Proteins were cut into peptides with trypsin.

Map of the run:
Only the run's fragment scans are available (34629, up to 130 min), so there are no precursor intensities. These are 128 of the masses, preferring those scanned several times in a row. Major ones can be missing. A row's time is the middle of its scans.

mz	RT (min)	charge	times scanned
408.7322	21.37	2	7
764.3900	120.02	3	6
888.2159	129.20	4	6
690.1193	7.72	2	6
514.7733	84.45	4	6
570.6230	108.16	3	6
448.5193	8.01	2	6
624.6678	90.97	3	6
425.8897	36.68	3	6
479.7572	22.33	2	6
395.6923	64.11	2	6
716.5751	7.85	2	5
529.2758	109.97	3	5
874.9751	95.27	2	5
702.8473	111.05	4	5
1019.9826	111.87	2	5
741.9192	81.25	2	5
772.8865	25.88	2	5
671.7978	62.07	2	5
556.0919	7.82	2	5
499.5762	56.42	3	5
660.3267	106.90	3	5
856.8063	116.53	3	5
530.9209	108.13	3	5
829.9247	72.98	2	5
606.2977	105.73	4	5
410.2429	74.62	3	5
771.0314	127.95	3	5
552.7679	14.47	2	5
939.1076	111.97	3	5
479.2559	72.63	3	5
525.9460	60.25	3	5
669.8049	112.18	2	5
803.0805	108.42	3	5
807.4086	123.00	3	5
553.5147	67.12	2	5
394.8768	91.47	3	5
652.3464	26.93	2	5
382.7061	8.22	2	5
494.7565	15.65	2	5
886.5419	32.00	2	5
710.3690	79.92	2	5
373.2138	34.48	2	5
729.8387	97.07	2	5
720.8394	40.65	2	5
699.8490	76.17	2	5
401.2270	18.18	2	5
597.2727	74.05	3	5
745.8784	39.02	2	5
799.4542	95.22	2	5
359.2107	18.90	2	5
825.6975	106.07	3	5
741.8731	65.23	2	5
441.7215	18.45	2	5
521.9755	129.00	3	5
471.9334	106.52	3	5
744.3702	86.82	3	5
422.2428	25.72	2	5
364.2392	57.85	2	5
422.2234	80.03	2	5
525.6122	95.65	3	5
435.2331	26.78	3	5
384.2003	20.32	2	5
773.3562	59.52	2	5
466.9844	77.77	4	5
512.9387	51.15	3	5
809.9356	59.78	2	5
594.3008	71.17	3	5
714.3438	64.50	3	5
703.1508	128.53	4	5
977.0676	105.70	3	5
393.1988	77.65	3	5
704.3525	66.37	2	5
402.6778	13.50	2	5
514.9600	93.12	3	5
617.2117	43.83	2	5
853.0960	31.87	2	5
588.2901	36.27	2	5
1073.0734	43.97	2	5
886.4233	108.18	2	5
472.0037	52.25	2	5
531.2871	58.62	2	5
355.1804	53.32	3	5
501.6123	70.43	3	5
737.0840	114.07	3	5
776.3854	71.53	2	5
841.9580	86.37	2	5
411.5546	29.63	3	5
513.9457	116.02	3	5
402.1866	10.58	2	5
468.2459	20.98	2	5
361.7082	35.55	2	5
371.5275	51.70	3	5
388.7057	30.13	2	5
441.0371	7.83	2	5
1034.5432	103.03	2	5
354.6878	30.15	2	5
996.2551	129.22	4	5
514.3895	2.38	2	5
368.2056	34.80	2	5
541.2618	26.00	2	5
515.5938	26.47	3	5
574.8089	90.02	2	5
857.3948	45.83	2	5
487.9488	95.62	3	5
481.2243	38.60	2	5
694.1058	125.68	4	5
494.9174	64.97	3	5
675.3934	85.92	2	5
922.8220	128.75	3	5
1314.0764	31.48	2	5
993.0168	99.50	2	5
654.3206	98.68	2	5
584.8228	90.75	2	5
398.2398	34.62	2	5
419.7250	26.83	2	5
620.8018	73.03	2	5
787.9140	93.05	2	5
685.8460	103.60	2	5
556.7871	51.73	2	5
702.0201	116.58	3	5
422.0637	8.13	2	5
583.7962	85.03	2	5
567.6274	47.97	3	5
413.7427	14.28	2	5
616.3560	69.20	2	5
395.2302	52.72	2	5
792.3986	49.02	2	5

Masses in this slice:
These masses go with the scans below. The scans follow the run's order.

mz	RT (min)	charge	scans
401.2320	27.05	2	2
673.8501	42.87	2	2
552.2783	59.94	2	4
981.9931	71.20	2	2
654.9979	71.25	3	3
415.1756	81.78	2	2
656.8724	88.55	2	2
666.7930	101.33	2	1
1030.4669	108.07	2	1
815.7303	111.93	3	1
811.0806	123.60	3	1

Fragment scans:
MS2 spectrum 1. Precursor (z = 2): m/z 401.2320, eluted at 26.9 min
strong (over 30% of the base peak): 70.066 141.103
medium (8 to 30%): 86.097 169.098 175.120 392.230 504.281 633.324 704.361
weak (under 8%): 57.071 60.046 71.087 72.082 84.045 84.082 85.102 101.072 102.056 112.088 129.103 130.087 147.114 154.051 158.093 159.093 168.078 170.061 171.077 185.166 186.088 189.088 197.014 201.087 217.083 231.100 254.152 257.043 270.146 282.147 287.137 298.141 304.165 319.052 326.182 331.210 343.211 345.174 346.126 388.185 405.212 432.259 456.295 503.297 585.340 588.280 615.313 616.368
Identified fragments: 175.120 (y1), 331.210 (y3), 432.259 (y4), 503.297 (y5), 186.088 (b2), 168.078 (b2-H2O), 282.147 (b3-NH3), 101.072 (a1), 158.093 (a2), 392.230 (precursor-H2O^2+), 72.082 (Imm-V), 84.045 (Imm-Q-NH3), 86.097 (Imm-L/I), 112.088 (Imm-R-NH3)
Suggested sequence: QGIATGVR, 0.85

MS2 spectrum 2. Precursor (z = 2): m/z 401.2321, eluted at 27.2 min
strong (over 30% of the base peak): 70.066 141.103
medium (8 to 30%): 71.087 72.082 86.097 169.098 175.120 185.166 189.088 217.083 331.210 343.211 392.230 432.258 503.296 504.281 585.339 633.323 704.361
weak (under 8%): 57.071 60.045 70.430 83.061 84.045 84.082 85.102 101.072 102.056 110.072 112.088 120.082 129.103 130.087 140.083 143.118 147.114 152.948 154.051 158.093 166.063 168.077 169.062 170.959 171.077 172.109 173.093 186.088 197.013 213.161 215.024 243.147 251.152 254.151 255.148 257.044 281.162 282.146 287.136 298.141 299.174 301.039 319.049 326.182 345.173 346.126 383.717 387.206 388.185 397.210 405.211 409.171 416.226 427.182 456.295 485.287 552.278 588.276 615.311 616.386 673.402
Same precursor as scan 1 and at about the same time. Recurring here: that scan's b2, y1, y3, y4 and y5.
Identified fragments: 175.120 (y1), 331.210 (y3), 432.258 (y4), 503.296 (y5), 616.386 (y6), 673.402 (y7), 186.088 (b2), 299.174 (b3), 485.287 (y5-H2O), 243.147 (y5-H2O^2+), 168.077 (b2-H2O), 169.062 (b2-NH3), 281.162 (b3-H2O), 282.146 (b3-NH3), 101.072 (a1), 158.093 (a2), 392.230 (precursor-H2O^2+), 72.082 (Imm-V), 84.045 (Imm-Q-NH3), 86.097 (Imm-L/I), 112.088 (Imm-R-NH3)
Suggested sequence: QGIATGVR, 0.95

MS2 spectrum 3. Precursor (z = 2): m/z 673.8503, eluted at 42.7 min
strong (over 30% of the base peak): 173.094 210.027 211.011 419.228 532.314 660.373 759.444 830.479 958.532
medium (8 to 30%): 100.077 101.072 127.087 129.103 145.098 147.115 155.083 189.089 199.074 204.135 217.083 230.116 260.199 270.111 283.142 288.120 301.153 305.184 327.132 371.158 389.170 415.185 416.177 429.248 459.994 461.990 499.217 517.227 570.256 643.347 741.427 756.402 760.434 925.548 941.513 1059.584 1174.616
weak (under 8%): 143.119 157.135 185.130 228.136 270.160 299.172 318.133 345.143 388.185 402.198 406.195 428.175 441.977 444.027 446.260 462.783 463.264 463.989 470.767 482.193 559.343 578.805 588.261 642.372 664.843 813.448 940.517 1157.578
Identified fragments: 147.115 (y1), 204.135 (y2), 305.184 (y3), 419.228 (y4), 532.314 (y5), 660.373 (y6), 759.444 (y7), 830.479 (y8), 958.532 (y9), 1059.584 (y10), 1174.616 (y11), 173.094 (b2), 288.120 (b3), 389.170 (b4), 517.227 (b5), 588.261 (b6), 129.103 (y1-H2O), 402.198 (y4-NH3), 643.347 (y6-NH3), 741.427 (y7-H2O), 813.448 (y8-NH3), 940.517 (y9-H2O), 941.513 (y9-NH3), 470.767 (y9-H2O^2+), 1157.578 (y11-NH3), 578.805 (y11-H2O^2+), 155.083 (b2-H2O), 270.111 (b3-H2O), 371.158 (b4-H2O), 499.217 (b5-H2O), 570.256 (b6-H2O), 145.098 (a2), 664.843 (precursor-H2O^2+), 189.089 (int TD-CO), 199.074 (int TD-H2O), 217.083 (int TD), 228.136 (int VQ), 230.116 (int TQ), 283.142 (int TQA-H2O), 299.172 (int QAV), 301.153 (int TQA), 318.133 (int TDT), 327.132 (int DTQ-H2O), 345.143 (int DTQ), 416.177 (int DTQA), 101.072 (Imm-Q)
Suggested sequence: ATDTQAVQINTGK, 0.99

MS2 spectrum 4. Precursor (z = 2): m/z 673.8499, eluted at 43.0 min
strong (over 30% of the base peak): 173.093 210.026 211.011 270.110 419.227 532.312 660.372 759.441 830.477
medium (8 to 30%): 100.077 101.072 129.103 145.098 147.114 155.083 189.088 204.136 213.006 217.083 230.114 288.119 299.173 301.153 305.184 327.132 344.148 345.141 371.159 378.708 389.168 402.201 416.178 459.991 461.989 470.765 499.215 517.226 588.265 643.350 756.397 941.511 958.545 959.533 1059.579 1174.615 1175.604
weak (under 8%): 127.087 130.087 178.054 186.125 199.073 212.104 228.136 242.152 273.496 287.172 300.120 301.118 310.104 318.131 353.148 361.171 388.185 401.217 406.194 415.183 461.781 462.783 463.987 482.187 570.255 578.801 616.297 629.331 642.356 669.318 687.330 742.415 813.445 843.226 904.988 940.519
The same precursor as scan 3 and at about the same time. Shared peaks include that scan's y4, y5, y6, y7, y8, y9, y10 and y11.
Identified fragments: 147.114 (y1), 204.136 (y2), 305.184 (y3), 419.227 (y4), 532.312 (y5), 660.372 (y6), 759.441 (y7), 830.477 (y8), 958.545 (y9), 1059.579 (y10), 1174.615 (y11), 173.093 (b2), 288.119 (b3), 389.168 (b4), 517.226 (b5), 588.265 (b6), 687.330 (b7), 129.103 (y1-H2O), 130.087 (y1-NH3), 186.125 (y2-H2O), 287.172 (y3-H2O), 401.217 (y4-H2O), 402.201 (y4-NH3), 642.356 (y6-H2O), 643.350 (y6-NH3), 742.415 (y7-NH3), 813.445 (y8-NH3), 940.519 (y9-H2O), 941.511 (y9-NH3), 470.765 (y9-H2O^2+), 578.801 (y11-H2O^2+), 629.331 (y12-H2O^2+), 155.083 (b2-H2O), 270.110 (b3-H2O), 371.159 (b4-H2O), 499.215 (b5-H2O), 570.255 (b6-H2O), 669.318 (b7-H2O), 145.098 (a2), 361.171 (a4), 189.088 (int TD-CO), 199.073 (int TD-H2O), 212.104 (int TQ-H2O), 217.083 (int TD), 228.136 (int VQ), 230.114 (int TQ), 242.152 (int QI), 299.173 (int QAV), 300.120 (int TDT-H2O), 301.153 (int TQA), 318.131 (int TDT), 327.132 (int DTQ-H2O), 345.141 (int DTQ), 416.178 (int DTQA), 101.072 (Imm-Q)
Suggested sequence: ATDTQAVQINTGK, 0.99

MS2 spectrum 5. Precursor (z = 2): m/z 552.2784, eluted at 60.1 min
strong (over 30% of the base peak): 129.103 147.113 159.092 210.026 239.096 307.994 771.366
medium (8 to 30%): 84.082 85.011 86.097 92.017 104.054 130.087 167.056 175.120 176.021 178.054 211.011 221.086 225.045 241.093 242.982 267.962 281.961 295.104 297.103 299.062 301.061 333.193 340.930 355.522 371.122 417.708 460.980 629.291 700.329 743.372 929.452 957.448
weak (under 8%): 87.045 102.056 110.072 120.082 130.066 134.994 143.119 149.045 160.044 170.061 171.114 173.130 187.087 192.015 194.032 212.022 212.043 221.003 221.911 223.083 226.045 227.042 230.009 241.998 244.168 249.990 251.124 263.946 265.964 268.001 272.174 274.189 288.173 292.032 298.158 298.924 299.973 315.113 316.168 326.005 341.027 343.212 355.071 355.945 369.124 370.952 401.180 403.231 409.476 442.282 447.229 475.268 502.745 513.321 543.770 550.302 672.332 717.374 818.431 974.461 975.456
Identified fragments: 147.113 (y1), 333.193 (y2), 475.268 (y4), 401.180 (b3), 629.291 (b5), 700.329 (b6), 771.366 (b7), 957.448 (b8), 129.103 (y1-H2O), 130.087 (y1-NH3), 316.168 (y2-NH3), 672.332 (a6), 743.372 (a7), 929.452 (a8), 543.770 (precursor-NH3^2+), 84.082 (Imm-K-NH3), 102.056 (Imm-E), 159.092 (Imm-W)
Suggested sequence: RDEVEAAWK, 0.99

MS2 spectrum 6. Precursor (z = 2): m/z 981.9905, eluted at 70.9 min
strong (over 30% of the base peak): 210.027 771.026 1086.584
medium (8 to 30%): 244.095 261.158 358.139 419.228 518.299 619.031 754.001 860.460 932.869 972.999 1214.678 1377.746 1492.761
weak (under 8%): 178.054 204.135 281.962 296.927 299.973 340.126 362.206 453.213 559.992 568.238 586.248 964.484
Identified fragments: 204.135 (y2), 261.158 (y3), 362.206 (y4), 419.228 (y5), 518.299 (y6), 1086.584 (y11), 1214.678 (y12), 1377.746 (y13), 1492.761 (y14), 860.460 (y16^2+), 244.095 (b2), 358.139 (b3), 586.248 (b5), 340.126 (b3-H2O), 453.213 (b4-H2O), 568.238 (b5-H2O), 972.999 (precursor-H2O^2+)
Suggested sequence: ENNLDYKPEQTIVGTGGK, 0.99

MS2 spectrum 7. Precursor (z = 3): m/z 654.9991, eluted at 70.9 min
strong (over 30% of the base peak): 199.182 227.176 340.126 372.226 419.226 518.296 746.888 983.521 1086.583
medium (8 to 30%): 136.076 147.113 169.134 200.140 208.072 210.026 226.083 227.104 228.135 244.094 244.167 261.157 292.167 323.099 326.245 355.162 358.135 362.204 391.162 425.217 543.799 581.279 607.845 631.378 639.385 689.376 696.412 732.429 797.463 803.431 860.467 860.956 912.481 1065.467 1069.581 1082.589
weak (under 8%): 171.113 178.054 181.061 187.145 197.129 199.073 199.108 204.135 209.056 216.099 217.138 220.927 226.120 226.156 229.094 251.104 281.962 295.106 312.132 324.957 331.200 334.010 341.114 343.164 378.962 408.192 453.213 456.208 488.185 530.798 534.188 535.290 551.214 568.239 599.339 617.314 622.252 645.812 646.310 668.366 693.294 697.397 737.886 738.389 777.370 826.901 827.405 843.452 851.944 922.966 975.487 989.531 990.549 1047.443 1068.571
Same neutral mass as scan 6, in a different charge state and at about the same time. The peaks in common include scan 6's b2, b3, y2, y3, y4, y5, y6 and y11.
Identified fragments: 147.113 (y1), 204.135 (y2), 261.157 (y3), 362.204 (y4), 419.226 (y5), 518.296 (y6), 631.378 (y7), 732.429 (y8), 989.531 (y10), 1086.583 (y11), 543.799 (y11^2+), 607.845 (y12^2+), 689.376 (y13^2+), 746.888 (y14^2+), 803.431 (y15^2+), 244.094 (b2), 358.135 (b3), 1068.571 (y11-H2O), 737.886 (y14-H2O^2+), 851.944 (y16-NH3^2+), 226.083 (b2-H2O), 340.126 (b3-H2O), 341.114 (b3-NH3), 453.213 (b4-H2O), 568.239 (b5-H2O), 216.099 (a2), 199.108 (int PE-CO), 200.140 (int NL-CO), 226.156 (int KP), 227.104 (int PE), 228.135 (int NL), 229.094 (int NN), 292.167 (int YK), 343.164 (int NLD), 355.162 (int PEQ), 456.208 (int PEQT), 668.366 (int PEQTIV), 136.076 (Imm-Y), 738.389 (y14-H2O^2+ isotope), 1069.581 (y11-H2O isotope)
Suggested sequence: ENNLDYKPEQTIVGTGGK, 0.99

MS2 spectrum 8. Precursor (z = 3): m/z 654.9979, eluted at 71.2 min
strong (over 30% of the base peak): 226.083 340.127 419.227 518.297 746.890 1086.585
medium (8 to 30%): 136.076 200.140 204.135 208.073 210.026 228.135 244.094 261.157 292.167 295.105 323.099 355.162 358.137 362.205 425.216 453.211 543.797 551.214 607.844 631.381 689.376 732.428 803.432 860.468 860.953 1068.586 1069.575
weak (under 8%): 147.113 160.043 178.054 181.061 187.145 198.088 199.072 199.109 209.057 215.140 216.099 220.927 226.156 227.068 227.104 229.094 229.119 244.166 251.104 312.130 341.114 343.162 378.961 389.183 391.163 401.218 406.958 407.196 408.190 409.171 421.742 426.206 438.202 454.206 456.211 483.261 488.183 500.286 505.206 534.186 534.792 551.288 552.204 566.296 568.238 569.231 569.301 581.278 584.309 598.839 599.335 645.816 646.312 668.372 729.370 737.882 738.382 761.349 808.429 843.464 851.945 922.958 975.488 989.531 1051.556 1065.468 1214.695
The same precursor as scan 7 and at about the same time. Recurring here: scan 7's y8, y10, y11, y11^2+, y12^2+, y13^2+, y14^2+ and y15^2+.
Identified fragments: 147.113 (y1), 204.135 (y2), 261.157 (y3), 362.205 (y4), 419.227 (y5), 518.297 (y6), 631.381 (y7), 732.428 (y8), 989.531 (y10), 1086.585 (y11), 543.797 (y11^2+), 607.844 (y12^2+), 689.376 (y13^2+), 746.890 (y14^2+), 803.432 (y15^2+), 244.094 (b2), 358.137 (b3), 401.218 (y5-H2O), 500.286 (y6-H2O), 843.464 (y9-NH3), 421.742 (y9-H2O^2+), 534.792 (y11-H2O^2+), 598.839 (y12-H2O^2+), 599.335 (y12-NH3^2+), 737.882 (y14-H2O^2+), 738.382 (y14-NH3^2+), 851.945 (y16-NH3^2+), 226.083 (b2-H2O), 227.068 (b2-NH3), 340.127 (b3-H2O), 341.114 (b3-NH3), 453.211 (b4-H2O), 568.238 (b5-H2O), 216.099 (a2), 187.145 (int TI-CO), 199.109 (int PE-CO), 200.140 (int NL-CO), 215.140 (int TI), 226.156 (int KP), 227.104 (int PE), 228.135 (int NL), 229.094 (int NN), 229.119 (int LD), 292.167 (int YK), 343.162 (int NLD), 355.162 (int PEQ), 407.196 (int DYK), 456.211 (int PEQT), 483.261 (int KPEQ), 136.076 (Imm-Y)
Suggested sequence: ENNLDYKPEQTIVGTGGK, 0.99

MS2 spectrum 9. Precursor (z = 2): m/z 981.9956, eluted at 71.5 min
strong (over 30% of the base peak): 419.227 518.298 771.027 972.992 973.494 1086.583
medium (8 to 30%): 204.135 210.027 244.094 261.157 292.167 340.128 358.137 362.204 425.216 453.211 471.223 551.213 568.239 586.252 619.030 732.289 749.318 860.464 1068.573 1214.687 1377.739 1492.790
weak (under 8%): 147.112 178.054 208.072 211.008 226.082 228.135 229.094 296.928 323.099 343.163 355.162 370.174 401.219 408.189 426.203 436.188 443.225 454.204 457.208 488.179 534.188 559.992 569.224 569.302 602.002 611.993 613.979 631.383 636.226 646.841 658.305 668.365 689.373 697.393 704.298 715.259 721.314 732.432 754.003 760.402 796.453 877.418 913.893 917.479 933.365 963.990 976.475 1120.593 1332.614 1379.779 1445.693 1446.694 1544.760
The same neutral mass as scan 7, in a different charge state. The peaks in common include that scan's y3, y4, y5, y6, y7, y8, y11 and y13^2+.
Identified fragments: 147.112 (y1), 204.135 (y2), 261.157 (y3), 362.204 (y4), 419.227 (y5), 518.298 (y6), 631.383 (y7), 732.432 (y8), 1086.583 (y11), 1214.687 (y12), 1377.739 (y13), 689.373 (y13^2+), 1492.790 (y14), 860.464 (y16^2+), 917.479 (y17^2+), 244.094 (b2), 358.137 (b3), 471.223 (b4), 586.252 (b5), 749.318 (b6), 877.418 (b7), 1332.614 (b11), 1445.693 (b12), 1544.760 (b13), 401.219 (y5-H2O), 1068.573 (y11-H2O), 226.082 (b2-H2O), 340.128 (b3-H2O), 453.211 (b4-H2O), 454.204 (b4-NH3), 568.239 (b5-H2O), 569.224 (b5-NH3), 732.289 (b6-NH3), 658.305 (b11-NH3^2+), 443.225 (a4), 972.992 (precursor-H2O^2+), 973.494 (precursor-NH3^2+), 228.135 (int NL), 229.094 (int NN), 292.167 (int YK), 343.163 (int NLD), 355.162 (int PEQ), 457.208 (int NNLD), 668.365 (int PEQTIV), 1446.694 (b12 isotope)
Suggested sequence: ENNLDYKPEQTIVGTGGK, 0.99

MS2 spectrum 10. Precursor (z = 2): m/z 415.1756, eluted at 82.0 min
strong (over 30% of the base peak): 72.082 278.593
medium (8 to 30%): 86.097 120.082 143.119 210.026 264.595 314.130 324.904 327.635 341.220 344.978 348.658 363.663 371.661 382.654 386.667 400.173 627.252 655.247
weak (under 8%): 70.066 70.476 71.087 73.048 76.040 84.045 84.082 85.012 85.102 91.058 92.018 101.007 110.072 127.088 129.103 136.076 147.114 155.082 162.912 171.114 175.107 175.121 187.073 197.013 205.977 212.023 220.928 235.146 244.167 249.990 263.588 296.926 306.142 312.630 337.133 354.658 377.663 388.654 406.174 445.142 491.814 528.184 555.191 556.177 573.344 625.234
Identified fragments: -
Suggested sequence: no reliable match

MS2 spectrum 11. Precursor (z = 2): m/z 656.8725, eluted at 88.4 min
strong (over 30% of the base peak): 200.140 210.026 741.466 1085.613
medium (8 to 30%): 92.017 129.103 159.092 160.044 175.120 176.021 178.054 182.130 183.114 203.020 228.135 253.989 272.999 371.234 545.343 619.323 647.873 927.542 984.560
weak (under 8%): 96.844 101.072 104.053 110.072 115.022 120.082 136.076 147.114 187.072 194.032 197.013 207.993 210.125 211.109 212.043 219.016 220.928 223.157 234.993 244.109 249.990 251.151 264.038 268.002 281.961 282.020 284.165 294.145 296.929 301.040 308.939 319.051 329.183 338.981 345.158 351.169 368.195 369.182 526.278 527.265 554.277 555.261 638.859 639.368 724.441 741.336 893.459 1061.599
Identified fragments: 175.120 (y1), 545.343 (y5), 741.466 (y7), 371.234 (y7^2+), 927.542 (y8), 984.560 (y9), 1085.613 (y10), 228.135 (b2), 329.183 (b3), 724.441 (y7-NH3), 210.125 (b2-H2O), 211.109 (b2-NH3), 368.195 (b4-H2O), 369.182 (b4-NH3), 554.277 (b5-H2O), 555.261 (b5-NH3), 101.072 (a1), 200.140 (a2), 647.873 (precursor-H2O^2+), 244.109 (int GW), 345.158 (int TGW), 159.092 (Imm-W)
Suggested sequence: QVTGWPVGTIVR, 0.99

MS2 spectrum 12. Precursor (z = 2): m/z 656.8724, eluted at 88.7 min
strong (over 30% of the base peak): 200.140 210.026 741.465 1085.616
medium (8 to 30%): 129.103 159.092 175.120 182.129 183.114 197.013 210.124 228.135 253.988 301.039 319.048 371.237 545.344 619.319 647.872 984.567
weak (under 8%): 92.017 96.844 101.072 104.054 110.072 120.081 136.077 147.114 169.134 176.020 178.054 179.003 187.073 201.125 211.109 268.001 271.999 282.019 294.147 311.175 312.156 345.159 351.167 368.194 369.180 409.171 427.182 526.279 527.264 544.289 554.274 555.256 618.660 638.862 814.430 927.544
Same precursor as scan 11 and at about the same time. Shared peaks include that scan's b2, y1, y5, y7, y7^2+, y8, y9 and y10.
Identified fragments: 175.120 (y1), 545.344 (y5), 741.465 (y7), 371.237 (y7^2+), 927.544 (y8), 984.567 (y9), 1085.616 (y10), 228.135 (b2), 210.124 (b2-H2O), 211.109 (b2-NH3), 311.175 (b3-H2O), 312.156 (b3-NH3), 368.194 (b4-H2O), 369.180 (b4-NH3), 554.274 (b5-H2O), 555.256 (b5-NH3), 101.072 (a1), 200.140 (a2), 647.872 (precursor-H2O^2+), 183.114 (int VT-H2O), 201.125 (int VT), 345.159 (int TGW), 159.092 (Imm-W)
Suggested sequence: QVTGWPVGTIVR, 0.99

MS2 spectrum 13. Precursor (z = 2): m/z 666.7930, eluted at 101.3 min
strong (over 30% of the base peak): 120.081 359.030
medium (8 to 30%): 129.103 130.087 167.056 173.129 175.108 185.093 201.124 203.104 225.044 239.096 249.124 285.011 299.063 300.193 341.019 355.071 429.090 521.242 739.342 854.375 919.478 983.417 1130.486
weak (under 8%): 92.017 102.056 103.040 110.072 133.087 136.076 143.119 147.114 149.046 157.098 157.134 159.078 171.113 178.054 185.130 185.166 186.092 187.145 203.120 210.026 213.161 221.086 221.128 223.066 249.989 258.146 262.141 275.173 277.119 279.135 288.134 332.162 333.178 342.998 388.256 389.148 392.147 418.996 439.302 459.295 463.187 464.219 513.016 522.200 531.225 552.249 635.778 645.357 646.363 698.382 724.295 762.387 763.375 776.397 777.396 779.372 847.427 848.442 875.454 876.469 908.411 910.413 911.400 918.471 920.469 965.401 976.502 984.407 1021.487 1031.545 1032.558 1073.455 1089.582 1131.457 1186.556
Identified fragments: 147.114 (y1), 262.141 (y2), 333.178 (y3), 464.219 (y4), 521.242 (y5), 739.342 (y7), 854.375 (y8), 983.417 (y9), 1130.486 (y10), 203.104 (b2), 129.103 (y1-H2O), 130.087 (y1-NH3), 965.401 (y9-H2O), 185.093 (b2-H2O), 332.162 (b3-H2O), 175.108 (a2), 392.147 (int FED), 463.187 (int FEDA), 102.056 (Imm-E), 120.081 (Imm-F)
Suggested sequence: TTFEDAFGMADK, 0.99

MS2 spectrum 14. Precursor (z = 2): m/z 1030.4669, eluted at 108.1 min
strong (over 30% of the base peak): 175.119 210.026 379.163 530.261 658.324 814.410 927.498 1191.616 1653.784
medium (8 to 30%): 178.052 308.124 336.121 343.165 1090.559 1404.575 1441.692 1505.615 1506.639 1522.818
Identified fragments: 175.119 (y1), 530.261 (y4), 658.324 (y5), 814.410 (y7), 927.498 (y8), 1090.559 (y9), 1191.616 (y10), 1441.692 (y12), 1653.784 (y14), 336.121 (b3), 308.124 (a3)
Suggested sequence: N[Deamidated]GYAPDSYTYLGVQPEER, 0.90

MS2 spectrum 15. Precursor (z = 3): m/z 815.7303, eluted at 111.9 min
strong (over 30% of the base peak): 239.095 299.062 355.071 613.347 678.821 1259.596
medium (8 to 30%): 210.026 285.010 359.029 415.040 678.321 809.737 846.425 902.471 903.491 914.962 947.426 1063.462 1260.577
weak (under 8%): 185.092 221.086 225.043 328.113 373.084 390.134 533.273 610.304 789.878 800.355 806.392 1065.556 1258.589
Identified fragments: -
Suggested sequence: no reliable match

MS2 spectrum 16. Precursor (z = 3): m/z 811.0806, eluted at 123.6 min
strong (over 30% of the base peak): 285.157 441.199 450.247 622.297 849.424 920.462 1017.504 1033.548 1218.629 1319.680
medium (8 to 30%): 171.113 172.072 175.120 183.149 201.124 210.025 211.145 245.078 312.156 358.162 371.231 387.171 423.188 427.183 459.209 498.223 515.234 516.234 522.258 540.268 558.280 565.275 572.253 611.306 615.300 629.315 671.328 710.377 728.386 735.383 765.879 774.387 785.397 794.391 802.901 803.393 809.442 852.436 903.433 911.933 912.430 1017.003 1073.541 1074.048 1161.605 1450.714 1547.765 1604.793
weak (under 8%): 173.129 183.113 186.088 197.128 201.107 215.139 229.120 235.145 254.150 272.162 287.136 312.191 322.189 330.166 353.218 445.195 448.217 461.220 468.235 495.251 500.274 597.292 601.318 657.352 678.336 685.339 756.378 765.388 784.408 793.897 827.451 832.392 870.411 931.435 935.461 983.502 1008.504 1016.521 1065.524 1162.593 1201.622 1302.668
Identified fragments: 175.120 (y1), 322.189 (y2), 450.247 (y3), 565.275 (y4), 622.297 (y5), 735.383 (y6), 849.424 (y7), 920.462 (y8), 1033.548 (y9), 1161.605 (y10), 1218.629 (y11), 1319.680 (y12), 1450.714 (y13), 1547.765 (y14), 774.387 (y14^2+), 1604.793 (y15), 802.901 (y15^2+), 852.436 (y16^2+), 245.078 (b2), 358.162 (b3), 459.209 (b4), 558.280 (b5), 629.315 (b6), 728.386 (b7), 827.451 (b8), 832.392 (y7-NH3), 903.433 (y8-NH3), 1016.521 (y9-NH3), 765.388 (y14-H2O^2+), 765.879 (y14-NH3^2+), 793.897 (y15-H2O^2+), 794.391 (y15-NH3^2+), 441.199 (b4-H2O), 540.268 (b5-H2O), 611.306 (b6-H2O), 710.377 (b7-H2O), 809.442 (b8-H2O), 330.166 (a3), 601.318 (a6), 171.113 (int VA), 173.129 (int TV-CO), 183.113 (int TV-H2O), 186.088 (int GQ), 197.128 (int IT-H2O), 201.124 (int TV), 215.139 (int IT), 229.120 (int DI), 254.150 (int VGP), 272.162 (int TVA), 285.157 (int NIG), 287.136 (int TGQ), 353.218 (int VVGP), 371.231 (int TVAV), 387.171 (int GPMT), 515.234 (int PMTGQ)
Suggested sequence: EDITVAVVGPMTGQLANIGDQFR, 0.99

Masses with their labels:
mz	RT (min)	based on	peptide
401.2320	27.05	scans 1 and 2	QGIATGVR
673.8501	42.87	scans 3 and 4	ATDTQAVQINTGK
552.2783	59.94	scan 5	RDEVEAAWK
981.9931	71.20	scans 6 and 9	ENNLDYKPEQTIVGTGGK
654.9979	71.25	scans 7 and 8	ENNLDYKPEQTIVGTGGK
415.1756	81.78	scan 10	unknown
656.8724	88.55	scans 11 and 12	QVTGWPVGTIVR
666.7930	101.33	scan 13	TTFEDAFGMADK
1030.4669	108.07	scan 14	N[Deamidated]GYAPDSYTYLGVQPEER
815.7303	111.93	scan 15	unknown
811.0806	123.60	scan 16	EDITVAVVGPMTGQLANIGDQFR